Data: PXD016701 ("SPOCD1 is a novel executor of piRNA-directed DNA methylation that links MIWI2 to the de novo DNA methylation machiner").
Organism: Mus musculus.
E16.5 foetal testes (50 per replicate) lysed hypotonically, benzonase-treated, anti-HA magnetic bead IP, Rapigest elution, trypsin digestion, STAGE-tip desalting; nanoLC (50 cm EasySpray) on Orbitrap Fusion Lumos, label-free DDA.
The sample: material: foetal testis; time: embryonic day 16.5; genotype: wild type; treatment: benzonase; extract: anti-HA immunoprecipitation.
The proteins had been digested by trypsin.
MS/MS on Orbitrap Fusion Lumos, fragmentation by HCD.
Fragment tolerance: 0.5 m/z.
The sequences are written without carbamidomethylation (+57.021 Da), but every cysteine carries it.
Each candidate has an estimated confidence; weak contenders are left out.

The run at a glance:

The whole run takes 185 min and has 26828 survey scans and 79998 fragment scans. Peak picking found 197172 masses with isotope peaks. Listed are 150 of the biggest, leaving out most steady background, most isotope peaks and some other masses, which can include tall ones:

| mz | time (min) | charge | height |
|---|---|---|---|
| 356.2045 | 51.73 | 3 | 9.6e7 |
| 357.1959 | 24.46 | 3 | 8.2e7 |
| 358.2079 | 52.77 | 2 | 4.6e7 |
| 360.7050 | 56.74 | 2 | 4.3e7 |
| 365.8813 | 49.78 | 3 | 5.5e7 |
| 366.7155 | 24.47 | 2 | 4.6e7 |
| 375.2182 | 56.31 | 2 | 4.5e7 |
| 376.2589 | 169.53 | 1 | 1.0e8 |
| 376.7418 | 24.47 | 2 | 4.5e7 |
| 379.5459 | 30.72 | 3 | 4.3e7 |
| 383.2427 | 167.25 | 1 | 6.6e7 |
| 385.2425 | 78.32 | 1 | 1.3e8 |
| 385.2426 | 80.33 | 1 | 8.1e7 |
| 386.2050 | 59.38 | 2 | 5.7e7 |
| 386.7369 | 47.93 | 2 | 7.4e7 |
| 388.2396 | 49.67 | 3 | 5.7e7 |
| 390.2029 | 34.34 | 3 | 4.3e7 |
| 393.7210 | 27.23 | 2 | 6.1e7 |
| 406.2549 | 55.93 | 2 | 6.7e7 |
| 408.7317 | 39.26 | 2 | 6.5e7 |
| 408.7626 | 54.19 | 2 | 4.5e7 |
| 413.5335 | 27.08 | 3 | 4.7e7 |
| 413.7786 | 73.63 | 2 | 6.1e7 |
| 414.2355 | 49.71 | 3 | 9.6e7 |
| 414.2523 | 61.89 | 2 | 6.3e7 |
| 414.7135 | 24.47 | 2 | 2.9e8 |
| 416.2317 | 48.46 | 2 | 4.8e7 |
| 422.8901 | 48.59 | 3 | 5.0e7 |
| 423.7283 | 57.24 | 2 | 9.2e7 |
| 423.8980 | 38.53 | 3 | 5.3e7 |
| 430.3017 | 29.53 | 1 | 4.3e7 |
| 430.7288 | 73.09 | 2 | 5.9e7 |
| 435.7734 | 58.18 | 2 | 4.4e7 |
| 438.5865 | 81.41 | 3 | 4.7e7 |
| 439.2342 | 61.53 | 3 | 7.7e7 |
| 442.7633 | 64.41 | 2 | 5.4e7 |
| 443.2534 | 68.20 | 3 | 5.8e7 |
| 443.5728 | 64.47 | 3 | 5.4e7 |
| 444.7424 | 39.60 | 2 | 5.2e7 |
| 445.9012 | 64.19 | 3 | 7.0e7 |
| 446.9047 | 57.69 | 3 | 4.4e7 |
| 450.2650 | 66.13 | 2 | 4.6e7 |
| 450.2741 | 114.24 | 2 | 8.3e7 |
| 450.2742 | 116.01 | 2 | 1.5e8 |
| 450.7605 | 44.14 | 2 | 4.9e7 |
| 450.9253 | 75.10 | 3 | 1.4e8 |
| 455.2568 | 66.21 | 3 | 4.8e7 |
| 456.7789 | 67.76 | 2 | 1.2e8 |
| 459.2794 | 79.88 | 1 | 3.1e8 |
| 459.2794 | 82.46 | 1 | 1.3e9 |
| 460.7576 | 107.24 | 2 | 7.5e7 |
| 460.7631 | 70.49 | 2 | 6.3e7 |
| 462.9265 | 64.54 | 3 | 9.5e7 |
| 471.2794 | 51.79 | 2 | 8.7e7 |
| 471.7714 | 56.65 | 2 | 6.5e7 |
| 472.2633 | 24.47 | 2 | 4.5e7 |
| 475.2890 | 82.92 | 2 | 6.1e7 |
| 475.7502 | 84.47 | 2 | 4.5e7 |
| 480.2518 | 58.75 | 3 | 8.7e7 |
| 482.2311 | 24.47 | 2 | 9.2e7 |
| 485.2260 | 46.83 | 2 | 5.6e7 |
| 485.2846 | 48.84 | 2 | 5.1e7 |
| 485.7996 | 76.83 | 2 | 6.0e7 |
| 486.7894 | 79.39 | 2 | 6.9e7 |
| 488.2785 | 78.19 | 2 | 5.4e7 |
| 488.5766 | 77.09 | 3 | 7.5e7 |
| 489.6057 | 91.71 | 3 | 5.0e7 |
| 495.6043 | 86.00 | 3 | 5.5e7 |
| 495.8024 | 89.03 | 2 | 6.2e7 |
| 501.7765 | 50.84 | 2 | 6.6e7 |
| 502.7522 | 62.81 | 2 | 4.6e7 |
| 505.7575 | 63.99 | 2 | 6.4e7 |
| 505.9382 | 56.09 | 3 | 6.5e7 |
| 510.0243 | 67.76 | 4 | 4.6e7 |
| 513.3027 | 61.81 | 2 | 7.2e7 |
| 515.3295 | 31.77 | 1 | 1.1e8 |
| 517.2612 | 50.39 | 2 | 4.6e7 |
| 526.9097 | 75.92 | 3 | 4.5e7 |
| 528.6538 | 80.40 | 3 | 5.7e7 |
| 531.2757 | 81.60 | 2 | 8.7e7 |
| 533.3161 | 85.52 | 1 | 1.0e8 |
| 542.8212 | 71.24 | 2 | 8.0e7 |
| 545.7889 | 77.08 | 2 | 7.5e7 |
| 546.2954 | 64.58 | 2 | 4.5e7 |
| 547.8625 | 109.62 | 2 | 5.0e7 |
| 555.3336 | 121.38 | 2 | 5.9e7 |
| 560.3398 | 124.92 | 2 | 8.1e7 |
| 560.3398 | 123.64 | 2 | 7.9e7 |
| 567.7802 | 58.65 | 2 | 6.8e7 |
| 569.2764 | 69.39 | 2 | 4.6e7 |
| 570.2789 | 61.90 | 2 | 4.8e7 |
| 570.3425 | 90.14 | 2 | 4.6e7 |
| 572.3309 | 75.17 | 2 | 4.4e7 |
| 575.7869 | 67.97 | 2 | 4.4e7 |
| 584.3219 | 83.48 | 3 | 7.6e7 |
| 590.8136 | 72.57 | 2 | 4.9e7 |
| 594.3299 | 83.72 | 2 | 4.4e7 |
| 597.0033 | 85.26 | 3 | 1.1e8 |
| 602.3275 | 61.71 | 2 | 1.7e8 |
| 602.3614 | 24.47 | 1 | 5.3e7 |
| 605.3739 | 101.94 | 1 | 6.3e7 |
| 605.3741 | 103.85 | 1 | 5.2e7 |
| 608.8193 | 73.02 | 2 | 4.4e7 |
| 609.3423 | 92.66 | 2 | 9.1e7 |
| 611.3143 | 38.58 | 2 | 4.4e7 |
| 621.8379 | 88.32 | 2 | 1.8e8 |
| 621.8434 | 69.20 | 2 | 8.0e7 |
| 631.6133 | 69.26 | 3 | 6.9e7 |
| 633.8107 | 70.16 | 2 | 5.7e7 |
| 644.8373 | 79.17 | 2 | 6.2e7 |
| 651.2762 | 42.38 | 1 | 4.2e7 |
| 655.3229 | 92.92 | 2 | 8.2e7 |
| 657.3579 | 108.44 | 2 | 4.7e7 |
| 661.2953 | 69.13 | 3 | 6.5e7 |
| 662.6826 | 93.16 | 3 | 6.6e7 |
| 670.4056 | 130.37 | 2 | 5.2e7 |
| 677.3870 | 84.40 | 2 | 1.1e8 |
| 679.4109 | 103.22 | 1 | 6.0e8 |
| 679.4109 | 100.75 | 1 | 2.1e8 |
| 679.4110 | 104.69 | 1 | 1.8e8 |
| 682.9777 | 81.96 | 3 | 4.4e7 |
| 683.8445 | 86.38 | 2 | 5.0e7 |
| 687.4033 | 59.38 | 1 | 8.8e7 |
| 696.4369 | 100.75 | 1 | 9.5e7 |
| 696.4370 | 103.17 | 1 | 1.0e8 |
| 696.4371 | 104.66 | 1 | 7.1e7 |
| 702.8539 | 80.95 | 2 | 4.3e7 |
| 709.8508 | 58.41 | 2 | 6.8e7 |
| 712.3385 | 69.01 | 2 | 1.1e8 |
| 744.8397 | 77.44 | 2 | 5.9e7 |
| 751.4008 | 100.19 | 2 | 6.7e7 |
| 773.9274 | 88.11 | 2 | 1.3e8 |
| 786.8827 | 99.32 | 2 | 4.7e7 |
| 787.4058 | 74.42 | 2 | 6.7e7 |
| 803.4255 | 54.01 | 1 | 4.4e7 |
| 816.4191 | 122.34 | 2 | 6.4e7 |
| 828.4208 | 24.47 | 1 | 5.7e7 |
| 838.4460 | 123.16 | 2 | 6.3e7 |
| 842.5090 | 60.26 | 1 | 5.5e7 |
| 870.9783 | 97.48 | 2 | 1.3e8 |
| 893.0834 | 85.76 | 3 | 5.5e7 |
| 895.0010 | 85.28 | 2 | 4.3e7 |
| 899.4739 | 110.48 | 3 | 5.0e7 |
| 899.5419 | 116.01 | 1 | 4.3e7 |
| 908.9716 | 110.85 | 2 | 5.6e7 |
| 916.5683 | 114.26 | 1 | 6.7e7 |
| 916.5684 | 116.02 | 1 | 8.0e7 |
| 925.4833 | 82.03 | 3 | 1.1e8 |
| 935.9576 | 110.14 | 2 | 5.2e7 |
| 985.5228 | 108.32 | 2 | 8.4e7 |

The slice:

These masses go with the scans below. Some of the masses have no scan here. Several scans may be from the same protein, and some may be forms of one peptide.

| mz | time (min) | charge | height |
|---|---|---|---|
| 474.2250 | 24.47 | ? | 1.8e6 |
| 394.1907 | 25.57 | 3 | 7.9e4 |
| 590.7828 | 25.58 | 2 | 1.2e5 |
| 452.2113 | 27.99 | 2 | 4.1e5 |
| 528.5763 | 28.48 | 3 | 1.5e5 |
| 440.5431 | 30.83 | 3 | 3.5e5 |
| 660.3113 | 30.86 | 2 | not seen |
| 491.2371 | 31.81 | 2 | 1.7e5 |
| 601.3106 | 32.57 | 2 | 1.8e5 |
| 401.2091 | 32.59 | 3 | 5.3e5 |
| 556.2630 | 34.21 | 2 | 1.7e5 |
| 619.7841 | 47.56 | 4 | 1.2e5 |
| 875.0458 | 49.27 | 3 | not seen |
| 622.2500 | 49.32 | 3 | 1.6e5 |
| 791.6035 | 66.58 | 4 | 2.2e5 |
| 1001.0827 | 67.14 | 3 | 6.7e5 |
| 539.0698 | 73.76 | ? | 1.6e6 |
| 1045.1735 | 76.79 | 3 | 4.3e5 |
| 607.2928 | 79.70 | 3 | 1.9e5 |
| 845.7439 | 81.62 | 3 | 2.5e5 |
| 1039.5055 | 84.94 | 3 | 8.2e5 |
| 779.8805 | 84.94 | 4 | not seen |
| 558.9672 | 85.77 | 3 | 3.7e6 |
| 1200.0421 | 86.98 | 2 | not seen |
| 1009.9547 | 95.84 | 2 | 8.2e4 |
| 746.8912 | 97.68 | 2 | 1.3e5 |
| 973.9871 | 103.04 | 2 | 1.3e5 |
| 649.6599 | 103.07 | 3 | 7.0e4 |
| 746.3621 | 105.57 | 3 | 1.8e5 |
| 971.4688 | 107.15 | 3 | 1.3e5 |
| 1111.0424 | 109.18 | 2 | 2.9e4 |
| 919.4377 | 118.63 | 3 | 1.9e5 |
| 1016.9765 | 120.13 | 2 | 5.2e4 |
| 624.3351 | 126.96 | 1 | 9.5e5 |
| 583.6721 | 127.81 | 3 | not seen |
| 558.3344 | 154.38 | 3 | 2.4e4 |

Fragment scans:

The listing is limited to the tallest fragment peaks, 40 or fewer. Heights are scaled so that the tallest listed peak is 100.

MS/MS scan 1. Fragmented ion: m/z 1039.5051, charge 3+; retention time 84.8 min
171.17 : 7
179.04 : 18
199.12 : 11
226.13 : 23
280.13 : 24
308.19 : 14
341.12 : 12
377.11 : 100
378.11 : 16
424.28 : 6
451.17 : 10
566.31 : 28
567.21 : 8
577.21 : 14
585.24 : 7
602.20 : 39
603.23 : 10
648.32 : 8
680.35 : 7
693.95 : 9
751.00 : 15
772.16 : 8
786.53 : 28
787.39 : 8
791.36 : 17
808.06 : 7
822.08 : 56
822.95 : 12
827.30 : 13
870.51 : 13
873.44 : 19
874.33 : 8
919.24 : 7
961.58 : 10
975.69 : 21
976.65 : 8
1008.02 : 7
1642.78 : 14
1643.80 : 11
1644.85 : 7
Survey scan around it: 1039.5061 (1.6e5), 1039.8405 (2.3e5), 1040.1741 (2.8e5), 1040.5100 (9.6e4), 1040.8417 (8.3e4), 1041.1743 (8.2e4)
Peak identities: 179.04: y1 +C, 280.13: y2 +T, 377.11: y3 +P, 602.20: y5 +PQ, 827.30: y7 +PQ, 199.12: b2 +TP, 693.95: b13^2+, 751.00: b15^2+ +GG, 786.53: b16^2+ +A, 1642.78: b17 +A, 822.08: b17^2+, 870.51: b18^2+ +P, 919.24: b19^2+ +P, 975.69: b20^2+ +I, 585.24: y5-17, 171.17: a2, 378.11: y3 iso1, 603.23: y5 iso1, 1643.80: b17 iso1
Proposed peptides:
#1 TPAQLAGHMQTHLGGAAPPIPGDAPQPQPTC | 90%
Protein: Myc-associated zinc finger protein (Maz, A0A0U1RNL9)

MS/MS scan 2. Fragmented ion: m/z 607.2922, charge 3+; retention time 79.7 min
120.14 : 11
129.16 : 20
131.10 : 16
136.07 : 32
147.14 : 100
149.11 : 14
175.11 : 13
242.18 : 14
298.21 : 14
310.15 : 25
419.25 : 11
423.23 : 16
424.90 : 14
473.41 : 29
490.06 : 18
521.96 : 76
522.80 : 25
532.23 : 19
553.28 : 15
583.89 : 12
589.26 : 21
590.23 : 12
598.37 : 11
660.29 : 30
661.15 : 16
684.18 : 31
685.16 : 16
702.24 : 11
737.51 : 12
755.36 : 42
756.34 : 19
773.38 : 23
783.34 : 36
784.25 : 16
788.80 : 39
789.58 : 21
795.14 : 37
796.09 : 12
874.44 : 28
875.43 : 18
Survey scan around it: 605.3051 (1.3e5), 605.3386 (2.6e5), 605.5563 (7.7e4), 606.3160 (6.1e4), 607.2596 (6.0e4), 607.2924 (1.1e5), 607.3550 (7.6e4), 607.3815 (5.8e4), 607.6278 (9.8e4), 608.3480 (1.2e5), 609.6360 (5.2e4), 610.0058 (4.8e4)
Peak identities: 175.11: y1 +R, 419.25: y3 +ED, 532.23: y4 +L, 660.29: y5 +Q, 773.38: y6 +L, 874.44: y7 +T, 120.14: b2^2+ +TH, 310.15: b3 +A, 553.28: b6 +AGD, 684.18: b7 +M, 783.34: b8 +V, 136.07: Imm-Y, 661.15: y5 iso1, 685.16: b7 iso1, 784.25: b8 iso1, 875.43: y7 iso1
Proposed peptides:
#1 THAAGDMVYTLQLEDR | 99%
Protein: Fibronectin type III domain-containing protein 3B (Fndc3b, Q6NWW9)

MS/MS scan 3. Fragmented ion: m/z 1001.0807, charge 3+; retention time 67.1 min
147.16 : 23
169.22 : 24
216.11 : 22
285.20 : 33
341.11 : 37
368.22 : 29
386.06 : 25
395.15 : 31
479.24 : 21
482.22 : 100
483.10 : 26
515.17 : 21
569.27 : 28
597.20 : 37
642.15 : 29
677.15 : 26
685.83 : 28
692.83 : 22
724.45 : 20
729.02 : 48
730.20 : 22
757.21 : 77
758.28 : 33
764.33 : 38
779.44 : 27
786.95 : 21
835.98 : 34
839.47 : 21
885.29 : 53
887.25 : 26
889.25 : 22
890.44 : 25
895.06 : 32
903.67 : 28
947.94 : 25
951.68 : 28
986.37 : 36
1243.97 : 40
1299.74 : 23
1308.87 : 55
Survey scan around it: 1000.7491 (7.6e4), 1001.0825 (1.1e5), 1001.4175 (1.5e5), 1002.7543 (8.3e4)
Peak identities: 395.15: y3 +YGR, 482.22: y4 +S, 597.20: y5 +D, 757.21: y6 +C, 885.29: y7 +Q, 986.37: y8 +T, 764.33: y14^2+, 887.25: y16^2+ +CS, 1243.97: y22^2+, 285.20: b3 +LGN, 386.06: b4 +T, 515.17: b5 +E, 835.98: b15^2+, 368.22: b4-18, 569.27: b6-17, 483.10: y4 iso1, 758.28: y6 iso1
Proposed peptides:
#1 LGNTEACSPCHCSPVGSLSTQCDSYGR with an M+1 precursor | 80%
Protein: Laminin subunit gamma-1 (Lamc1, P02468), if the peptide is right

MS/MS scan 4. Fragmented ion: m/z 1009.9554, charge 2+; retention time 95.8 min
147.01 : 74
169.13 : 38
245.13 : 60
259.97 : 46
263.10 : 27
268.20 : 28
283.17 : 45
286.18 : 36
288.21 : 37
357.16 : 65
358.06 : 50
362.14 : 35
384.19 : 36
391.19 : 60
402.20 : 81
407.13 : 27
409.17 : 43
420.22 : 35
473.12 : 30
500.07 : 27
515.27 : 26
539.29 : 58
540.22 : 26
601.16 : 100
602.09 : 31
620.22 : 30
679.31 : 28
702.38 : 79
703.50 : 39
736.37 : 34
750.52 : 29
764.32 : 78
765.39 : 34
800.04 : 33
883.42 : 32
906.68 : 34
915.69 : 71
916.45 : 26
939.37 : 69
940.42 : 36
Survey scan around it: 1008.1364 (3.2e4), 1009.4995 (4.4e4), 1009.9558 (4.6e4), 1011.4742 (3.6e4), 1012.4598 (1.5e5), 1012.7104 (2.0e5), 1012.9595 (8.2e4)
Peak identities: 147.01: y1 +K, 420.22: y4 +SSV, 620.22: y6 +SI, 939.37: y9 +GFD, 915.69: y16^2+, 286.18: b3 +TSP, 515.27: y5-18, 268.20: b3-18, 940.42: y9 iso1
Proposed peptides:
#1 TSPVCSM(+15.99)NWGFDSISSVK with an M+1 precursor | 85%
Protein: DDB1- and CUL4-associated factor 13 (Dcaf13, Q6PAC3)

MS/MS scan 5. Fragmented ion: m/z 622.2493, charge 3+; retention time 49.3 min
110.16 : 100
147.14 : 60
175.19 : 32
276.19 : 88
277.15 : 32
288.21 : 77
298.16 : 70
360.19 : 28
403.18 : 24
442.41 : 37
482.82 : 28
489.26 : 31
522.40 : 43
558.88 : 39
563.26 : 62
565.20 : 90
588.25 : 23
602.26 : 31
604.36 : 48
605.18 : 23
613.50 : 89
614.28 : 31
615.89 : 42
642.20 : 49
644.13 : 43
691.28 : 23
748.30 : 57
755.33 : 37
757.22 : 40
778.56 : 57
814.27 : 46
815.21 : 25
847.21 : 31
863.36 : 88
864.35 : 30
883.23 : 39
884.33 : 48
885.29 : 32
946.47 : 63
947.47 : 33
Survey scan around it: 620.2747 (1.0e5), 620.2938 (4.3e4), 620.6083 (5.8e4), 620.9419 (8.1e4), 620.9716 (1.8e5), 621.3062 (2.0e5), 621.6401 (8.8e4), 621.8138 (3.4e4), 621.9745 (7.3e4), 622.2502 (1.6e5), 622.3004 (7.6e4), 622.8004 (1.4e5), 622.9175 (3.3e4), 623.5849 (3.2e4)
Peak identities: 175.19: y1 +R, 288.21: y2 +I, 403.18: y3 +D, 563.26: y4 +C, 691.28: y5 +Q, 748.30: y6 +G, 863.36: y7 +N(+0.98), 482.82: y8^2+ +T, 276.19: b2 +CD, 644.13: b5 +CHA, 757.22: b6 +L, 814.27: b7 +G, 110.16: Imm-H, 815.21: b7 iso1, 864.35: y7 iso1
Proposed peptides:
#1 CDCHALGSTN(+0.98)GQCDIR | 40%
Protein: Laminin subunit gamma-1 (Lamc1, P02468), if the peptide is right

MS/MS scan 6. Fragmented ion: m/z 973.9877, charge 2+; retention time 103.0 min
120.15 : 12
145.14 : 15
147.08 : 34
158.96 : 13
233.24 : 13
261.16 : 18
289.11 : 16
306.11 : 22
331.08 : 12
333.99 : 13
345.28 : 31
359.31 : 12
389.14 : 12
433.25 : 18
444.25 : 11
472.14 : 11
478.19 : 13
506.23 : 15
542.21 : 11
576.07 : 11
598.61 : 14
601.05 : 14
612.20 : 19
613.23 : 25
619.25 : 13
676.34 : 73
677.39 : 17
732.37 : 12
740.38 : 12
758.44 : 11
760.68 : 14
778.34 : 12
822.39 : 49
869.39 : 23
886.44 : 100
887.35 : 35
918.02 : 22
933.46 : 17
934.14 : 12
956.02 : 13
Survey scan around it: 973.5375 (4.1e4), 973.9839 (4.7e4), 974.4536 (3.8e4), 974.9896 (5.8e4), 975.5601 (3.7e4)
Peak identities: 147.08: y1 +K, 345.28: y3 +PT, 676.34: y6 +PSM(+15.99), 886.44: y8 +PL, 478.19: b4, 933.46: b8, 869.39: y8-17, 306.11: a2, 120.15: Imm-F, 677.39: y6 iso1, 887.35: y8 iso1
Proposed peptides:
#1 WFGSDVLQQPLPSM(+15.99)PTK | 99%
Protein: Eukaryotic translation initiation factor 4E transporter (Eif4enif1, Q9EST3)

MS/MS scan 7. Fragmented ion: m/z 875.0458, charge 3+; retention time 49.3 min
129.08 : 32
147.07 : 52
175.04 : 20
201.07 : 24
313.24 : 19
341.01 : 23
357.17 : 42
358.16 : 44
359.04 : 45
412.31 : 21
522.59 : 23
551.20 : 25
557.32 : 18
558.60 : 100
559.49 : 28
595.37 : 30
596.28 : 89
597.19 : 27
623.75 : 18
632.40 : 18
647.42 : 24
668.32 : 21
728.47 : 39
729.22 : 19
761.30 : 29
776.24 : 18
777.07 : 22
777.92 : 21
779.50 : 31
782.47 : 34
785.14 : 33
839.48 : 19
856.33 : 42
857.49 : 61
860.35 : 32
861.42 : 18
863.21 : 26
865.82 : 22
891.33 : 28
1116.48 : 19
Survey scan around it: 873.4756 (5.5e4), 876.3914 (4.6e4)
Peak identities: 175.04: y1 +R, 647.42: y5, 776.24: y6 +E, 891.33: y7 +D, 1116.48: y9 +PQ, 860.35: b9, 668.32: b14^2+, 623.75: b13-18^2+, 861.42: b9 iso1
Proposed peptides:
#1 SADAGSQKDSDDSAATPQDETIEER | 90%
Protein: Triple functional domain protein (Trio, Q0KL02)

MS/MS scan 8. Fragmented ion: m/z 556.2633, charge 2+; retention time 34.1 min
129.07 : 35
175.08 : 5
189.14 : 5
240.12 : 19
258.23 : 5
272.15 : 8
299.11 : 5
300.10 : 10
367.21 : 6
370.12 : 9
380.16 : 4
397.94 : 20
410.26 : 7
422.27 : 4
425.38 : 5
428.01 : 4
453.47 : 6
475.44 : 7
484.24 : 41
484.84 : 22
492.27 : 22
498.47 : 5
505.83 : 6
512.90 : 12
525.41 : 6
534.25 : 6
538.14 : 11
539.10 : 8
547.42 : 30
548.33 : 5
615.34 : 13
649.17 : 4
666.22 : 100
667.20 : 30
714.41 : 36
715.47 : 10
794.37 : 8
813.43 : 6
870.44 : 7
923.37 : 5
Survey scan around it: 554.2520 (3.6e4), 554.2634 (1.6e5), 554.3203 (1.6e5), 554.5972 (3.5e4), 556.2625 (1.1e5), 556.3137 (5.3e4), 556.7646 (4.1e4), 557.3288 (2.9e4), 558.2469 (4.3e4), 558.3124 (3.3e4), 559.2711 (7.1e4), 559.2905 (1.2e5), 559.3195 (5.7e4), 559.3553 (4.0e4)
Peak identities: 175.08: y1 +R, 422.27: y3 +SC, 666.22: y5 +PF, 794.37: y6 +K, 397.94: y6^2+, 923.37: y7 +E, 505.83: y8^2+ +S, 189.14: b2 +TS, 649.17: y5-17, 300.10: b3-18, 525.41: b5-18, 547.42: prec-18^2+, 667.20: y5 iso1
Proposed peptides:
#1 TSEKPFSCR | 99%
Protein: WT1 transcription factor (Wt1, F6Y2T6)

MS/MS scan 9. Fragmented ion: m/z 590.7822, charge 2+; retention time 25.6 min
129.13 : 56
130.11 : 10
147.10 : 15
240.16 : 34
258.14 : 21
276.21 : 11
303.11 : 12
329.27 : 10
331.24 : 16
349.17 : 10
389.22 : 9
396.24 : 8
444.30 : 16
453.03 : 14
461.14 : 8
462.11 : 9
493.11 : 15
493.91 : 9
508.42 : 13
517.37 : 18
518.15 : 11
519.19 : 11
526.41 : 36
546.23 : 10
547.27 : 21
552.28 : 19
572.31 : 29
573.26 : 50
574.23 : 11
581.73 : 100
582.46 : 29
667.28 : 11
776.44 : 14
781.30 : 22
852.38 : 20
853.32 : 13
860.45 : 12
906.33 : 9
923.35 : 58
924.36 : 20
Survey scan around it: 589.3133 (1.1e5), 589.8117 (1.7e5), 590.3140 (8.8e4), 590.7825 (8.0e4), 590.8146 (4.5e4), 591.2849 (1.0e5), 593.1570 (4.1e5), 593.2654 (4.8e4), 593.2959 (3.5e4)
Peak identities: 147.10: y1 +K, 389.22: y3 +NQ, 552.28: y4 +Y, 667.28: y5 +D, 781.30: y6 +N, 852.38: y7 +A, 923.35: y8 +A, 462.11: y8^2+, 526.41: y9^2+ +K, 258.14: b2 +EK, 329.27: b3 +A, 906.33: b8, 129.13: y1-18, 240.16: b2-18, 581.73: prec-18^2+, 853.32: y7 iso1, 924.36: y8 iso1
Proposed peptides:
#1 EKAANDYNQK | 99%
Protein: DDB1- and CUL4-associated factor 13 (Dcaf13, Q6PAC3)

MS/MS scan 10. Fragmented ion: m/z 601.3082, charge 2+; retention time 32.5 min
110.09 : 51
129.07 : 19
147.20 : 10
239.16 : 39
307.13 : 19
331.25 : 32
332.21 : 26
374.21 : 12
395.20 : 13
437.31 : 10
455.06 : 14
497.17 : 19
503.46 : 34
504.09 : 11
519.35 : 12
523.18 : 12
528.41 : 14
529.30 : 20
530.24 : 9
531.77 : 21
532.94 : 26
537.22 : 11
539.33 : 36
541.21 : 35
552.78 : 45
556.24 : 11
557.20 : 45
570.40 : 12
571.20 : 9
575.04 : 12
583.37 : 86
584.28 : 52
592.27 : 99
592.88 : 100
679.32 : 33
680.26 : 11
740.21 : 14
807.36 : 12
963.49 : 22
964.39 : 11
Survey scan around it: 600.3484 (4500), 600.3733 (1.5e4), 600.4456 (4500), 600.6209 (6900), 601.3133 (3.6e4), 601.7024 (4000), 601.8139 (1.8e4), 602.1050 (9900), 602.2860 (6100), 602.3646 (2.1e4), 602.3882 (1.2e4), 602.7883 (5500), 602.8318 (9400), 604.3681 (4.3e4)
Peak identities: 147.20: y1 +K, 307.13: y2 +C, 679.32: y5 +PFQ, 807.36: y6 +K, 963.49: y8 +GV, 532.94: y9^2+ +T, 239.16: b2 +HT, 395.20: b4 +GV, 523.18: b5 +K, 528.41: b9^2+, 129.07: y1-18, 592.27: prec-18^2+, 680.26: y5 iso1, 964.39: y8 iso1
Proposed peptides:
#1 HTGVKPFQCK | 95%
Protein: WT1 transcription factor (Wt1, F6Y2T6)

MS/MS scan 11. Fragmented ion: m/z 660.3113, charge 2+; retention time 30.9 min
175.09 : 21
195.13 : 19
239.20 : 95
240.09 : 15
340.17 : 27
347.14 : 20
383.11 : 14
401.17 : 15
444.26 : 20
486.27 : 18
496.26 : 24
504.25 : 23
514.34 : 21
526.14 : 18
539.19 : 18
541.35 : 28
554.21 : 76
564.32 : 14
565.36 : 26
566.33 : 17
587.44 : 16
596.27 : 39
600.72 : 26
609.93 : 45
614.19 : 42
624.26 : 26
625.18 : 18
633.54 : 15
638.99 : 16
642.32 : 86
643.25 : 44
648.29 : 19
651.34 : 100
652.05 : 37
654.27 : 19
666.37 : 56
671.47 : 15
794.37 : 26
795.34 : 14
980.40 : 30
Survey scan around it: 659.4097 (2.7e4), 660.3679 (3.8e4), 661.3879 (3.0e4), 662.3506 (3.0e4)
Peak identities: 175.09: y1 +R, 666.37: y5, 794.37: y6 +K, 980.40: y8 +GE, 541.35: y9^2+ +T, 609.93: y10^2+ +H, 239.20: b2 +TH, 340.17: b3 +T, 526.14: b5 +GE, 654.27: b6 +K, 648.29: y5-18, 651.34: prec-18^2+, 795.34: y6 iso1
Proposed peptides:
#1 THTGEKPFSCR | 99%
Protein: a variant or close relative of WT1 transcription factor (Wt1, F6Y2T6)

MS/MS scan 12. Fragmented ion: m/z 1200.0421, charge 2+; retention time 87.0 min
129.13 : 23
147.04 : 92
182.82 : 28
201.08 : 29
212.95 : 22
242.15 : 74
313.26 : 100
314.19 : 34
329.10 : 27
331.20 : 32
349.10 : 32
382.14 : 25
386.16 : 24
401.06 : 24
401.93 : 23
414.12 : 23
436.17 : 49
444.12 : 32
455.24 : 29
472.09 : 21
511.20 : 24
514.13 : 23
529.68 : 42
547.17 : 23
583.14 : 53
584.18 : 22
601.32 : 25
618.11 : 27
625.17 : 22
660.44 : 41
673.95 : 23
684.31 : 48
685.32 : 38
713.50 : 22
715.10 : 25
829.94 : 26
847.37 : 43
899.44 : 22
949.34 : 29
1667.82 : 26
Peak identities: 147.04: y1 +K, 349.10: y3 +TT, 436.17: y4 +S, 583.14: y5 +F, 684.31: y6 +T, 847.37: y7 +Y, 1667.82: y15, 242.15: b2 +IQ, 313.26: b3 +A, 444.12: b4 +M, 660.44: b6 +SE, 129.13: y1-18, 331.20: y3-18, 514.13: b5-17, 899.44: b9-18, 584.18: y5 iso1
Proposed peptides:
#1 IQAMSEAGEGPYSETYTFSTTK with an M+1 precursor | 99%
Protein: Fibronectin type III domain-containing protein 3B (Fndc3b, Q6NWW9)

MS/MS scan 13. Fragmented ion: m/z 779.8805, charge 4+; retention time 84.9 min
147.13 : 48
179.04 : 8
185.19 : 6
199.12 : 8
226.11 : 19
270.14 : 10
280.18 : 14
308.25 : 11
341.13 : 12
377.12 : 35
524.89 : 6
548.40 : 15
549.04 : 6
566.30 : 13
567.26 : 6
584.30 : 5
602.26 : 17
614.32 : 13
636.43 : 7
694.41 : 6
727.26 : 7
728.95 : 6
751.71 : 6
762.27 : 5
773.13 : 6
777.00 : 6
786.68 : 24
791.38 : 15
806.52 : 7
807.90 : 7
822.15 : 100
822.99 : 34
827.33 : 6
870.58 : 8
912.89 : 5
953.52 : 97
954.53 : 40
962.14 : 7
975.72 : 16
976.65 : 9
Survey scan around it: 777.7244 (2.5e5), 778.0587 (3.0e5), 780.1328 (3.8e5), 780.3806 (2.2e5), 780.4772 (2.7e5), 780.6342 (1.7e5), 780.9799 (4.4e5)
The same neutral mass as scan 1, in a different charge state and at about the same time. The peaks in common include that scan's b17^2+, b18^2+, b20^2+, y1, y2, y3, y5 and y7.
Peak identities: 179.04: y1 +C, 280.18: y2 +T, 377.12: y3 +P, 602.26: y5 +PQ, 827.33: y7 +PQ, 199.12: b2 +TP, 270.14: b3 +A, 786.68: b16^2+, 822.15: b17^2+ +A, 548.40: b17^3+, 870.58: b18^2+ +P, 975.72: b20^2+ +PI, 584.30: y5-18
Proposed peptides:
#1 TPAQLAGHMQTHLGGAAPPIPGDAPQPQPTC | 90%
Protein: Myc-associated zinc finger protein (Maz, A0A0U1RNL9)

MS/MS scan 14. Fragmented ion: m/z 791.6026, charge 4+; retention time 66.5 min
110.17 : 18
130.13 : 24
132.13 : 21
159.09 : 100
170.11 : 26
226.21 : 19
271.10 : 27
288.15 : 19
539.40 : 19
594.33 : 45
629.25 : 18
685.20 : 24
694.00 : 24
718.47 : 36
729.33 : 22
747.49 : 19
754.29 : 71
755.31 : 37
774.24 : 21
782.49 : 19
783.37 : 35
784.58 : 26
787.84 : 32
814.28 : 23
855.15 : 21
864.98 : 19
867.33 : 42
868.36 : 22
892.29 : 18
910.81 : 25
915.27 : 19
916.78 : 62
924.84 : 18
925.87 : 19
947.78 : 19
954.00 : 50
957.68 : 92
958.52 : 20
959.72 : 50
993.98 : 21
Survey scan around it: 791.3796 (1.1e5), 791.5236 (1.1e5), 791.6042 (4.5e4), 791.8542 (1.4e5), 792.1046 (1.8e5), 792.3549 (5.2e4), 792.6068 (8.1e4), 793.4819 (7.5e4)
Peak identities: 594.33: y5, 754.29: y6 +C, 867.33: y7 +L, 539.40: y9^2+ +PI, 694.00: y12^2+ +HTA, 787.84: y21^3+, 916.78: y25^3+, 959.72: y26^3+ +E, 288.15: b2 +WT, 957.68: b17^2+, 110.17: Imm-H, 159.09: Imm-W, 755.31: y6 iso1, 868.36: y7 iso1
Proposed peptides:
#1 WTEGQSNHGTGYESENHTAPILCGAQYR | 90%
Protein: WT1 transcription factor (Wt1, F6Y2T6)

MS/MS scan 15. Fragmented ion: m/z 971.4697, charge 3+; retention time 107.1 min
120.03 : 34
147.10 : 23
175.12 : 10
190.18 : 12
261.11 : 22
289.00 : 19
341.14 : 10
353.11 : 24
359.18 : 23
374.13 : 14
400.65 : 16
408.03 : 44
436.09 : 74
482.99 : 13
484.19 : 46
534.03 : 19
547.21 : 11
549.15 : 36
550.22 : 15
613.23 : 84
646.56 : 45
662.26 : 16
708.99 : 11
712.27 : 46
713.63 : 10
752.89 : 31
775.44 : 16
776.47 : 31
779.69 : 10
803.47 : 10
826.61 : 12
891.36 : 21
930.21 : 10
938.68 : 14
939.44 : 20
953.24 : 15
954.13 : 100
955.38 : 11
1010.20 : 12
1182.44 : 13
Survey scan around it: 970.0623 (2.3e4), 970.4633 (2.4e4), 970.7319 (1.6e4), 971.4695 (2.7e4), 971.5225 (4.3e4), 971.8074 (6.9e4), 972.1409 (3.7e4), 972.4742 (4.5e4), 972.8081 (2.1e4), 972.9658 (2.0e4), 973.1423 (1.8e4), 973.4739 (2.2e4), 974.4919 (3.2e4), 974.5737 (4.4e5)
Peak identities: 175.12: y1 +R, 646.56: y11^2+, 954.13: y17^2+, 1182.44: y21^2+, 289.00: b2 +(+42.01)-MD, 436.09: b3 +F, 549.15: b4 +L, 662.26: b5 +L, 752.89: b13-18^2+, 261.11: a2, 408.03: a3, 826.61: y14^2+ or y22^3+, 120.03: Imm-F, 550.22: b4 iso1
Proposed peptides:
#1 (+42.01)-MDFLLSQEPASTCVPEPASQHTLRR | 90%
Protein: WT1 transcription factor (Wt1, F6Y2T6)

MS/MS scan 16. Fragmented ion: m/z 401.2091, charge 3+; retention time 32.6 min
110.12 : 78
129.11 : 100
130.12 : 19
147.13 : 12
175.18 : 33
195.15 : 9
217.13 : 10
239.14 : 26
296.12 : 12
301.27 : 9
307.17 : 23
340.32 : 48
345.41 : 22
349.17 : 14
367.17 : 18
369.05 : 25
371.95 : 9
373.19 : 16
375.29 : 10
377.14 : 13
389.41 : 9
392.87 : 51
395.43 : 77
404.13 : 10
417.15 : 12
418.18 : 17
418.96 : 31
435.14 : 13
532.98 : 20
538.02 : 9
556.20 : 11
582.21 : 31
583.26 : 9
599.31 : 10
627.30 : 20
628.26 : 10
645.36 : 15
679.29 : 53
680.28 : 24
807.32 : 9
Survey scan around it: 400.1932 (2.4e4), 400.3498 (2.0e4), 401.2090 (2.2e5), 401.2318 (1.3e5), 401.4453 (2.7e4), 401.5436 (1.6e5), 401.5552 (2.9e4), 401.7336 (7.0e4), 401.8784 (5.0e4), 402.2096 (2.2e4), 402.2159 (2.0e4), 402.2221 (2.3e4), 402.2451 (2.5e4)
The same neutral mass as scan 10, in a different charge state and at about the same time. Shared peaks include scan 10's b2, y1, y2, y5, y6 and y9^2+.
Peak identities: 147.13: y1 +K, 307.17: y2 +C, 435.14: y3 +Q, 582.21: y4 +F, 679.29: y5 +P, 340.32: y5^2+, 807.32: y6 +K, 404.13: y6^2+, 532.98: y9^2+ +TGV, 239.14: b2 +HT, 296.12: b3 +G, 175.18: b5^3+ +VK, 129.11: y1-18, 417.15: y3-18, 418.18: y3-17, 377.14: b4-18, 375.29: b7-18^2+, 367.17: a4, 395.43: prec-18^3+, 110.12: Imm-H, 583.26: y4 iso1, 680.28: y5 iso1
Proposed peptides:
#1 HTGVKPFQCK | 99%
Protein: WT1 transcription factor (Wt1, F6Y2T6)

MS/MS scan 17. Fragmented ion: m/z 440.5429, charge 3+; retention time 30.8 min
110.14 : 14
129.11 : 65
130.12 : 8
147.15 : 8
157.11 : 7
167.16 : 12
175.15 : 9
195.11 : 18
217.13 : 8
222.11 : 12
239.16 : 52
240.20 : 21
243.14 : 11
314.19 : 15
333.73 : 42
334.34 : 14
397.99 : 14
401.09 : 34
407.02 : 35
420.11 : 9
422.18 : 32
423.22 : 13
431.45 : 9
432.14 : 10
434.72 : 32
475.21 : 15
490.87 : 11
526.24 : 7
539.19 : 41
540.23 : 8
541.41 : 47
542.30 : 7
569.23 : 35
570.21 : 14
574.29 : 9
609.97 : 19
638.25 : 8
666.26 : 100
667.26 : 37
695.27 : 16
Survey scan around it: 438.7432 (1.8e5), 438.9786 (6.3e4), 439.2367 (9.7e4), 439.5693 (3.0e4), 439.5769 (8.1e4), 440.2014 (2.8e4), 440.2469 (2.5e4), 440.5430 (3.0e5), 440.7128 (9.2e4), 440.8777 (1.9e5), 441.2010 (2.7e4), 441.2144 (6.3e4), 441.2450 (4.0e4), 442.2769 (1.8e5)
The same neutral mass as scan 11, in a different charge state and at about the same time. Shared peaks include scan 11's b2, b5, y1, y5, y9^2+ and y10^2+.
Peak identities: 175.15: y1 +R, 422.18: y3 +SC, 569.23: y4 +F, 666.26: y5 +P, 333.73: y5^2+, 397.99: y6^2+ +K, 490.87: y8^2+ +GE, 541.41: y9^2+ +T, 609.97: y10^2+ +H, 407.02: y10^3+, 239.16: b2 +TH, 526.24: b5 +TGE, 157.11: y1-18, 434.72: prec-18^3+, 110.14: Imm-H, 570.21: y4 iso1, 667.26: y5 iso1
Proposed peptides:
#1 THTGEKPFSCR | 99%
Protein: a variant or close relative of WT1 transcription factor (Wt1, F6Y2T6)

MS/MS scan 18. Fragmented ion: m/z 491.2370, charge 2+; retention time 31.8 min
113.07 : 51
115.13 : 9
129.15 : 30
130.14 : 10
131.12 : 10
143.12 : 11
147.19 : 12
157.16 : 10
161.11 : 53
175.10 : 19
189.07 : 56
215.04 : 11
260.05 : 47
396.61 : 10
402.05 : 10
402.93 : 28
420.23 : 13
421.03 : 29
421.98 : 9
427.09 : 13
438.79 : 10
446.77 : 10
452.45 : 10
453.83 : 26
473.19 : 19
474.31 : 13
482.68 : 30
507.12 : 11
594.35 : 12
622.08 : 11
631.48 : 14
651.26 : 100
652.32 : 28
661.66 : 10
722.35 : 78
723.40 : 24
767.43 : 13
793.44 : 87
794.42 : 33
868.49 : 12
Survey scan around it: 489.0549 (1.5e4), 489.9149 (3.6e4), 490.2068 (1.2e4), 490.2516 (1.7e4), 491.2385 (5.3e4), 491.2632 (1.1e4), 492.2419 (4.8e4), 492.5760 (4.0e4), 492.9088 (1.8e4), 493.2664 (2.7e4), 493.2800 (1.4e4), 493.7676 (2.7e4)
Peak identities: 147.19: y1 +K, 420.23: y4 +SSV, 507.12: y5 +S, 594.35: y6 +S, 651.26: y7 +G, 722.35: y8 +A, 793.44: y9 +A, 189.07: b2 +GM, 260.05: b3 +A, 129.15: y1-18, 161.11: a2, 652.32: y7 iso1, 723.40: y8 iso1, 794.42: y9 iso1
Proposed peptides:
#1 GMAAGSSSSVK | 99%
Protein: WT1 transcription factor (Wt1, F6Y2T6)

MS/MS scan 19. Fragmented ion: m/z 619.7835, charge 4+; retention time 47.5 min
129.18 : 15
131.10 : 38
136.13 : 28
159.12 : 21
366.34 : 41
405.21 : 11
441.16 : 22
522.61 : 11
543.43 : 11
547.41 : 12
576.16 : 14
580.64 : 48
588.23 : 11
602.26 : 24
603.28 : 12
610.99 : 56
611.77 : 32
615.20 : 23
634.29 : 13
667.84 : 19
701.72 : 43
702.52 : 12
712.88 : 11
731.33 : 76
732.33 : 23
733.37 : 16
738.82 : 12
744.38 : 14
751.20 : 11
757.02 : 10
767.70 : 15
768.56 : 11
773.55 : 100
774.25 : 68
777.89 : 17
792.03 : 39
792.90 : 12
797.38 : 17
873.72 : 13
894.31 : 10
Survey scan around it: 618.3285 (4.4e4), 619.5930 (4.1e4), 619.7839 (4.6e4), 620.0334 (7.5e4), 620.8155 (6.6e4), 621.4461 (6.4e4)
Peak identities: 634.29: y5, 731.33: y6 +P, 366.34: y6^2+, 894.31: y7 +Y, 751.20: y12^2+, 701.72: y17^3+, 773.55: y19^3+ +SE, 797.38: y20^3+ +A, 159.12: b2 +SA, 610.99: b11^2+, 792.03: b14^2+ +MCA, 873.72: b15^2+ +Y, 131.10: a2, 136.13: Imm-Y, 732.33: y6 iso1
Proposed peptides:
#1 SASETSEKRPFMCAYPGCNKR | 99%
Protein: WT1 transcription factor (Wt1, F6Y2T6)

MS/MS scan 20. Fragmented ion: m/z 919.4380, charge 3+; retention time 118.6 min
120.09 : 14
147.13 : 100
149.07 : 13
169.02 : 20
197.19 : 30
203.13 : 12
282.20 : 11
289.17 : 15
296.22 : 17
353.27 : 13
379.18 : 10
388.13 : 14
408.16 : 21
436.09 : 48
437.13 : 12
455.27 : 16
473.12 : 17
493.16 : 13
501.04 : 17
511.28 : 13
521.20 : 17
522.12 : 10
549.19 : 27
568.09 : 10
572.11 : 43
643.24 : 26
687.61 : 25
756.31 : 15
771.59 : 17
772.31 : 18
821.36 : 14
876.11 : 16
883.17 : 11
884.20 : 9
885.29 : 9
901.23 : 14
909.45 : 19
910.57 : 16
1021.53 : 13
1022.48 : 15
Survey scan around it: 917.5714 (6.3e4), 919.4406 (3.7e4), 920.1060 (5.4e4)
Compared with scan 15, the neutral mass is about 156.10 Da lighter. Recurring here: scan 15's b2, b3 and b4. Moved by the same mass, divided by the ion's charge: scan 15's y17^2+ to 876.11 (y16^2+ here).
Peak identities: 909.45: y8, 455.27: y8^2+, 876.11: y16^2+, 289.17: b2 +(+42.01)-MD, 436.09: b3 +F, 549.19: b4 +L, 1021.53: y9-17, 408.16: a3, 521.20: a4, 120.09: Imm-F, 437.13: b3 iso1
Proposed peptides:
#1 (+42.01)-MDFLLSQEPASTCVPEPASQHTLR | 90%
Protein: WT1 transcription factor (Wt1, F6Y2T6)

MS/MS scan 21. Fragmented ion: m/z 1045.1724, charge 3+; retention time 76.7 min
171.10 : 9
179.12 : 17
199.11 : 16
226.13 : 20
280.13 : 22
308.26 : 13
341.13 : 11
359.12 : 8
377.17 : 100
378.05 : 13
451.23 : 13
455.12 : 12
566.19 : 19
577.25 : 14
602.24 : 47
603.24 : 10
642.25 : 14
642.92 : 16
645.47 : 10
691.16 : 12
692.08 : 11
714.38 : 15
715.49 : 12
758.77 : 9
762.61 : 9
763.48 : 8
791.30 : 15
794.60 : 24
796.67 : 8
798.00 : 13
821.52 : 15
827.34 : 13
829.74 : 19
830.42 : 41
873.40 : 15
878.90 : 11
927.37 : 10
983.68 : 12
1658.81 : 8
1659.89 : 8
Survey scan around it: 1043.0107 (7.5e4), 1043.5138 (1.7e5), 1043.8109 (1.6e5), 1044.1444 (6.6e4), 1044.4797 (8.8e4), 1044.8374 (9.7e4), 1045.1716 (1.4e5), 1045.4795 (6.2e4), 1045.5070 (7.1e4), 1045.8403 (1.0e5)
Peak identities: 179.12: y1 +C, 280.13: y2 +T, 377.17: y3 +P, 602.24: y5 +PQ, 827.34: y7 +PQ, 199.11: b2 +TP, 577.25: b11^2+, 645.47: b12^2+ +H, 758.77: b15^2+ +LGG, 794.60: b16^2+ +A, 1658.81: b17 +A, 829.74: b17^2+, 878.90: b18^2+ +P, 927.37: b19^2+ +P, 983.68: b20^2+ +I, 359.12: y3-18, 171.10: a2, 378.05: y3 iso1, 603.24: y5 iso1, 1659.89: b17 iso1
Proposed peptides:
#1 TPAQLAGHM(+15.99)QTHLGGAAPPIPGDAPQPQPTC with an M+1 precursor | 90%
Protein: Myc-associated zinc finger protein (Maz, A0A0U1RNL9)

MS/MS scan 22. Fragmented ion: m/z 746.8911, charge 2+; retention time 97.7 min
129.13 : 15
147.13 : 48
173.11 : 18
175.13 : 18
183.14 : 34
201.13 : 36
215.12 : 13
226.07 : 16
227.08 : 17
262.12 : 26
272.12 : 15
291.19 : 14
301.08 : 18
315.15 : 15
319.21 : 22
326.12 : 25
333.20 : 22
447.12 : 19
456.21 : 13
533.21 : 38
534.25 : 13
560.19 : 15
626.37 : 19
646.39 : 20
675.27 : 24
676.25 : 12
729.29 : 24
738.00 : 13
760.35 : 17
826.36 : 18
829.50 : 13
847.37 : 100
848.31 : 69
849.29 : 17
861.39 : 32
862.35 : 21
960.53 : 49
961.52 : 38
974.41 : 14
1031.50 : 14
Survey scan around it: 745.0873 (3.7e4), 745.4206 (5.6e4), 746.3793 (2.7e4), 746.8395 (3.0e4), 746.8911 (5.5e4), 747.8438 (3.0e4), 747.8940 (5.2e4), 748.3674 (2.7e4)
Peak identities: 175.13: y1 +R, 319.21: y3 +SG, 760.35: y7, 960.53: y9 +IS, 1031.50: y10 +A, 201.13: b2 +EA, 272.12: b3 +A, 215.12: y2-17, 301.08: y3-18, 183.14: b2-18, 173.11: a2, 533.21: b5 or y5, 646.39: y6 or b6, 847.37: y8 or b8, 738.00: prec-18^2+, 961.52: y9 iso1
Proposed peptides:
#1 EAAW(+3.99)AISNLTISGR | 90%
Protein: Importin subunit alpha-3 (Kpna4, O35343) (or a close relative)

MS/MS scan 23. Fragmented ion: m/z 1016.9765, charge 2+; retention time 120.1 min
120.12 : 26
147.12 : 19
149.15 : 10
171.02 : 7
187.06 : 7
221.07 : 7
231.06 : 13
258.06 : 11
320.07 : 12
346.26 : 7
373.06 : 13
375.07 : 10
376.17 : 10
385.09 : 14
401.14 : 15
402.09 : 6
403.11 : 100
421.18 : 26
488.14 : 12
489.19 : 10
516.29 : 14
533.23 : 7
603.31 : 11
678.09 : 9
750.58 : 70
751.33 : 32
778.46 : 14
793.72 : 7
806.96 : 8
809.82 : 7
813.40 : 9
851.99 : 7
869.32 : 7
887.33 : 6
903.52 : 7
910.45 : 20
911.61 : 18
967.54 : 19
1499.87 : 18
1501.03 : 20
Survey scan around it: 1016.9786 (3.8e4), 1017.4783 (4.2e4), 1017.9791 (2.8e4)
Peak identities: 401.14: y3 +LLR, 516.29: y4 +D, 603.31: y5 +S, 813.40: y7 +PL, 910.45: y8 +P, 967.54: y9 +G, 1499.87: y13, 750.58: y13^2+, 806.96: y14^2+ +I, 320.07: b3 +GDF, 421.18: b4 +T, 403.11: b4-18, 120.12: Imm-F, 1501.03: y13 iso1
Proposed peptides:
#1 GDFTIPCDCGPPLSDLLR | 99%
Protein: Serine/threonine-protein kinase STK11 (Stk11, Q9WTK7)

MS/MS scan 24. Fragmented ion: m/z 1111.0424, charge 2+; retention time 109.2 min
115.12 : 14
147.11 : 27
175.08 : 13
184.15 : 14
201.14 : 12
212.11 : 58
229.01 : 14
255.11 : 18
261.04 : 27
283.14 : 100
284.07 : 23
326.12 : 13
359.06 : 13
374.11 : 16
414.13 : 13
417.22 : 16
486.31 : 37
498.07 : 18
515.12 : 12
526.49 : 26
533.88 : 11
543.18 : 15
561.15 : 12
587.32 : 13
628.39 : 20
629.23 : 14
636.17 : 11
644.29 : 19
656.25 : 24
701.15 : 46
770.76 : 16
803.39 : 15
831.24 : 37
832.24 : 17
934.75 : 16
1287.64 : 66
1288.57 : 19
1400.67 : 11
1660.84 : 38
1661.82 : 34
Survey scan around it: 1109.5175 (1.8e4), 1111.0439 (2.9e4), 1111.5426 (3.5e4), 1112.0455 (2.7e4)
Peak identities: 175.08: y1 +R, 486.31: y4 +PTI, 1287.64: y11, 644.29: y11^2+, 1400.67: y12 +L, 701.15: y12^2+, 1660.84: y14 +PY, 831.24: y14^2+, 561.15: b5, 261.04: b2-18, 543.18: b5-18, 803.39: b7-18, 1288.57: y11 iso1, 1661.82: y14 iso1
Proposed peptides:
#1 MFPNAPYLPSCLESQPTIR | 90%
Protein: WT1 transcription factor (Wt1, F6Y2T6)

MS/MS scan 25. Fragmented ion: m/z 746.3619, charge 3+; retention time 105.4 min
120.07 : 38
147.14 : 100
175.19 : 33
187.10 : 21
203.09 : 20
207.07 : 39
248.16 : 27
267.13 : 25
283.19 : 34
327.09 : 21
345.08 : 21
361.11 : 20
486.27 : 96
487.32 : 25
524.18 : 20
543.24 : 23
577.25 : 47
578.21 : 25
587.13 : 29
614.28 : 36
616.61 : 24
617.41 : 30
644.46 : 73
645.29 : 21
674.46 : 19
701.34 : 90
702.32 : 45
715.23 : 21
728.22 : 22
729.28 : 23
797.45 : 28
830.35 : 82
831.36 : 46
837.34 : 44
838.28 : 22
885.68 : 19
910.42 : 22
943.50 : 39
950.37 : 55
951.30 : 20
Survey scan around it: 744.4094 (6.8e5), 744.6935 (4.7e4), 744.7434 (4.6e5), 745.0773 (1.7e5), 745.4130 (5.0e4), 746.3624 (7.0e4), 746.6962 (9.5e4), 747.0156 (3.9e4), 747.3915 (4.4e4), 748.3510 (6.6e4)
Relative to scan 24, this peptide measures about 15.99 Da heavier. The peaks in common include scan 24's y1, y4 and y11^2+. Shifted by that mass: scan 24's b5 to 577.25.
Peak identities: 175.19: y1 +R, 486.27: y4 +PTI, 614.28: y5 +Q, 701.34: y6 +S, 830.35: y7 +E, 943.50: y8 +L, 644.46: y11^2+ +PSC, 577.25: b5, 837.34: b7 +PY, 950.37: b8 +L, 524.18: b9^2+ +P, 543.24: y9-18^2+, 267.13: a2, 120.07: Imm-F, 487.32: y4 iso1, 702.32: y6 iso1, 831.36: y7 iso1, 838.28: b7 iso1, 951.30: b8 iso1
Proposed peptides:
#1 M(+15.99)FPNAPYLPSCLESQPTIR | 99%
Protein: WT1 transcription factor (Wt1, F6Y2T6)

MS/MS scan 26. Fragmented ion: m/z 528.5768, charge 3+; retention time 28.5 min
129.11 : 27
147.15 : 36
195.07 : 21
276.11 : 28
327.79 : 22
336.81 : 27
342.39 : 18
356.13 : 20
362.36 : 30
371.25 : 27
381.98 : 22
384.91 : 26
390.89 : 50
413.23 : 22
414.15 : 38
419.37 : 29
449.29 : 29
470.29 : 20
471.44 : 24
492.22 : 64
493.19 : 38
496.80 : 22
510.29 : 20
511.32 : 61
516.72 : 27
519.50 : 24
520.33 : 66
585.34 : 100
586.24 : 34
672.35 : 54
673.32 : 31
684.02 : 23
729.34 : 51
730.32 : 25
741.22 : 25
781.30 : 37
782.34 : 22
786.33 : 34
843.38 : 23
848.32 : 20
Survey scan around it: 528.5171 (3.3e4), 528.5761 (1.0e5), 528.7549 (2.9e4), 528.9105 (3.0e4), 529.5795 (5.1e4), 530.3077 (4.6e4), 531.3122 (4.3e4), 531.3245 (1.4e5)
Peak identities: 147.15: y1 +K, 414.15: y4 +PGI, 585.34: y7 +GGG, 672.35: y8 +S, 336.81: y8^2+, 729.34: y9 +G, 786.33: y10 +G, 843.38: y11 +G, 195.07: b2 +GH, 741.22: b10, 371.25: b10^2+, 129.11: y1-18, 510.29: y6-18, 413.23: y11-18^2+, 470.29: y13-18^2+, 586.24: y7 iso1, 730.32: y9 iso1
Proposed peptides:
#1 GHSGGSSGGGGGGSGGGPGIK | 99%
Protein: Fibronectin type III domain-containing protein 3B (Fndc3b, Q6NWW9)

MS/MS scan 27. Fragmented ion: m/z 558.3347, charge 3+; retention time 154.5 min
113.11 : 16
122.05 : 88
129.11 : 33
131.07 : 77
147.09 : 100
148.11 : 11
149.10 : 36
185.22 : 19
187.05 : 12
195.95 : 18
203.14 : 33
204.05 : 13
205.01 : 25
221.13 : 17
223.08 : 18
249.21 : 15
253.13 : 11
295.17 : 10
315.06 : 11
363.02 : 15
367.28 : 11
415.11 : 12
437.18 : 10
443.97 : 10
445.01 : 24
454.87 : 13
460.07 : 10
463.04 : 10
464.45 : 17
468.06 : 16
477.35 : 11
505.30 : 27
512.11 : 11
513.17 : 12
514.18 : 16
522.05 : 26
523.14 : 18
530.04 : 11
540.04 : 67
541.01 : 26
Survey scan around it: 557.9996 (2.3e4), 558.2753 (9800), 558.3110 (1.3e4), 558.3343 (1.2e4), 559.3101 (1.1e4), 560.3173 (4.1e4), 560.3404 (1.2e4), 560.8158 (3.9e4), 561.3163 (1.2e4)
Peak identities: no assignments
Proposed peptides: none found

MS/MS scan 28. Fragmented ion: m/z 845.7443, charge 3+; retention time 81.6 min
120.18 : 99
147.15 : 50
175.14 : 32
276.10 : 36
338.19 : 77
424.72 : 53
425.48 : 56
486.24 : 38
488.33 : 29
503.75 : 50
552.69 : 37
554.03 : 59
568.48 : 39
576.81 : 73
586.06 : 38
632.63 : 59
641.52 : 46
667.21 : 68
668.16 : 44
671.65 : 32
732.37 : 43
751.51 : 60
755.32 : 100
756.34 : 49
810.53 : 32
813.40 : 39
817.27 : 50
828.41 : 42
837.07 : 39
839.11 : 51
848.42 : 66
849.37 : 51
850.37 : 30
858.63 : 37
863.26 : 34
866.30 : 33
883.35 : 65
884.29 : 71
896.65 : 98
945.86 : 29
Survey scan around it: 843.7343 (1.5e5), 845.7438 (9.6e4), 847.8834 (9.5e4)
Peak identities: 175.14: y1 +R, 338.19: y2 +Y, 755.32: y6, 883.35: y7 +Q, 503.75: b9^2+, 641.52: b11^2+ +FQ, 120.18: Imm-F, 756.34: y6 iso1
Proposed peptides:
#1 QVYKGEEATFQISGLQSNTDYR with an M+1 precursor | 90%
Protein: Fibronectin type III domain-containing protein 3B (Fndc3b, Q6NWW9)

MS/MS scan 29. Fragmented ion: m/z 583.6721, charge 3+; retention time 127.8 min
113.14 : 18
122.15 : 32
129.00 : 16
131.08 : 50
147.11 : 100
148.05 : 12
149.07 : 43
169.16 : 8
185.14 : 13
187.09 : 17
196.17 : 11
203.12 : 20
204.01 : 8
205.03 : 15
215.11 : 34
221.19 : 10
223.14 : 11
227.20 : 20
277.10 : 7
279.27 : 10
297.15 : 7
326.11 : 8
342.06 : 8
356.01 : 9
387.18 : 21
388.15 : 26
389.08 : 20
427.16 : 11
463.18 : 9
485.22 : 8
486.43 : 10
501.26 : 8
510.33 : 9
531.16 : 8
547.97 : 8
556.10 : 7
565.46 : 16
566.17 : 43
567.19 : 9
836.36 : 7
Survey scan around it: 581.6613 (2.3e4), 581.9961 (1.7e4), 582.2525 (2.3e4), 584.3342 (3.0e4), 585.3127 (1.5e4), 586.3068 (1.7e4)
Peak identities: no assignments
Proposed peptides: unassigned

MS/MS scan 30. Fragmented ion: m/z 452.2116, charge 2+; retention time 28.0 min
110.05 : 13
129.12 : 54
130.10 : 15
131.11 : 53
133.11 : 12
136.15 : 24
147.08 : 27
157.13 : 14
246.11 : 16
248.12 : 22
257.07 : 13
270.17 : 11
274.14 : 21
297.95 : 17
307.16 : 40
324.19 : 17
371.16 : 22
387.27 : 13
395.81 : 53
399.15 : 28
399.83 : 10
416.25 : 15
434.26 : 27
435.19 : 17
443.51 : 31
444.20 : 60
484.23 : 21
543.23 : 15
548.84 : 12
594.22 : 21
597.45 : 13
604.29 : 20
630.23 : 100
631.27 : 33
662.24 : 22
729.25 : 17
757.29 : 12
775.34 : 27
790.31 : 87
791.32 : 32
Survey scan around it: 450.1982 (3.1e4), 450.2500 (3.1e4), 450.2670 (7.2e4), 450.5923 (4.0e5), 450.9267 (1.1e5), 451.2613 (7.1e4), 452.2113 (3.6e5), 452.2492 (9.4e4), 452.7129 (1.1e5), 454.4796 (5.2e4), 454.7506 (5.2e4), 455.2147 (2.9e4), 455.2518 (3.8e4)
Peak identities: 147.08: y1 +K, 307.16: y2 +C, 444.20: y3 +H, 543.23: y4 +V, 630.23: y5 +S, 790.31: y6 +C, 395.81: y6^2+, 274.14: b2 +LC, 757.29: b6, 129.12: y1-18, 246.11: a2, 443.51: prec-18^2+, 110.05: Imm-H, 631.27: y5 iso1, 791.32: y6 iso1
Proposed peptides:
#1 LCSVHCK | 99%
Protein: Myc-associated zinc finger protein (Maz, A0A0U1RNL9)

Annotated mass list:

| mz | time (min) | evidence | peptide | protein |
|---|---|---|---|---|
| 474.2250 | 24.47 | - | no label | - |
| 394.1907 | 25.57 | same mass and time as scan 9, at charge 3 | EKAANDYNQK | Dcaf13 |
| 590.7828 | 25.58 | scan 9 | EKAANDYNQK | Dcaf13 |
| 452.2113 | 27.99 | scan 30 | LCSVHCK | Maz |
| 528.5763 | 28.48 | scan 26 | GHSGGSSGGGGGGSGGGPGIK | Fndc3b |
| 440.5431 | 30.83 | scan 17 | THTGEKPFSCR | a variant or close relative of Wt1 |
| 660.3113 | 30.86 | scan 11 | THTGEKPFSCR | a variant or close relative of Wt1 |
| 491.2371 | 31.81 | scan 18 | GMAAGSSSSVK | Wt1 |
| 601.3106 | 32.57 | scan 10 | HTGVKPFQCK | Wt1 |
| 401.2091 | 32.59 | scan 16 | HTGVKPFQCK | Wt1 |
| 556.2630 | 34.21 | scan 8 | TSEKPFSCR | Wt1 |
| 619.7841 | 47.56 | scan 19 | SASETSEKRPFMCAYPGCNKR | Wt1 |
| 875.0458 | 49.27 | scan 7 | SADAGSQKDSDDSAATPQDETIEER | Trio |
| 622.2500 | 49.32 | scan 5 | CDCHALGSTN(+0.98)GQCDIR (only a guess) | Lamc1, if the peptide is right |
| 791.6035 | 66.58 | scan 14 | WTEGQSNHGTGYESENHTAPILCGAQYR | Wt1 |
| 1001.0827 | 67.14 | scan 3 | LGNTEACSPCHCSPVGSLSTQCDSYGR with an M+1 precursor (uncertain) | Lamc1, if the peptide is right |
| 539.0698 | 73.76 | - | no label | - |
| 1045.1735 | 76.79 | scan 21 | TPAQLAGHM(+15.99)QTHLGGAAPPIPGDAPQPQPTC with an M+1 precursor | Maz |
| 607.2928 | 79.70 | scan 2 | THAAGDMVYTLQLEDR | Fndc3b |
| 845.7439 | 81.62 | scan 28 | QVYKGEEATFQISGLQSNTDYR with an M+1 precursor | Fndc3b |
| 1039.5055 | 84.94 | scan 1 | TPAQLAGHMQTHLGGAAPPIPGDAPQPQPTC | Maz |
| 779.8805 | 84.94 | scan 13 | TPAQLAGHMQTHLGGAAPPIPGDAPQPQPTC | Maz |
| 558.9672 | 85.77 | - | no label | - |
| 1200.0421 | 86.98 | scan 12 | IQAMSEAGEGPYSETYTFSTTK with an M+1 precursor | Fndc3b |
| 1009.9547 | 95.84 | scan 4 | TSPVCSM(+15.99)NWGFDSISSVK with an M+1 precursor | Dcaf13 |
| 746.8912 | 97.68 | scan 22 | EAAW(+3.99)AISNLTISGR | Kpna4 (or a close relative) |
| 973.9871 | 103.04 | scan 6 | WFGSDVLQQPLPSM(+15.99)PTK | Eif4enif1 |
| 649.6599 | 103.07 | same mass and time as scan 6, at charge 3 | WFGSDVLQQPLPSM(+15.99)PTK | Eif4enif1 |
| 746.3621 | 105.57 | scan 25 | M(+15.99)FPNAPYLPSCLESQPTIR | Wt1 |
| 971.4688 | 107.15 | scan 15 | (+42.01)-MDFLLSQEPASTCVPEPASQHTLRR | Wt1 |
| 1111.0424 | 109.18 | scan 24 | MFPNAPYLPSCLESQPTIR | Wt1 |
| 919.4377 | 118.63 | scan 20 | (+42.01)-MDFLLSQEPASTCVPEPASQHTLR | Wt1 |
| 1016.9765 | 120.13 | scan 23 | GDFTIPCDCGPPLSDLLR | Stk11 |
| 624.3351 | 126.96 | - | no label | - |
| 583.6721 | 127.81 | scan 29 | no label | - |
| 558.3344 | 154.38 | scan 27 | no label | - |

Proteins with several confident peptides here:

- Scans 1, 13, 21 and 30: 2 peptides of Myc-associated zinc finger protein (Maz, A0A0U1RNL9). These scans cover residues 456-493 of its 493 residues.
- Scans 2, 12, 26 and 28: 4 peptides of Fibronectin type III domain-containing protein 3B (Fndc3b, Q6NWW9). These scans cover residues 228-248, 988-1003, 1033-1054 and 1104-1125 of its 1207 residues.
- Scans 4 and 9: 2 peptides of DDB1- and CUL4-associated factor 13 (Dcaf13, Q6PAC3). These scans cover residues 186-203 and 367-376 of its 445 residues.
- Scans 8, 10, 11, 14, 15, 16, 17, 18, 19, 20, 24 and 25: 9 peptides of WT1 transcription factor (Wt1, F6Y2T6) or of its close relatives.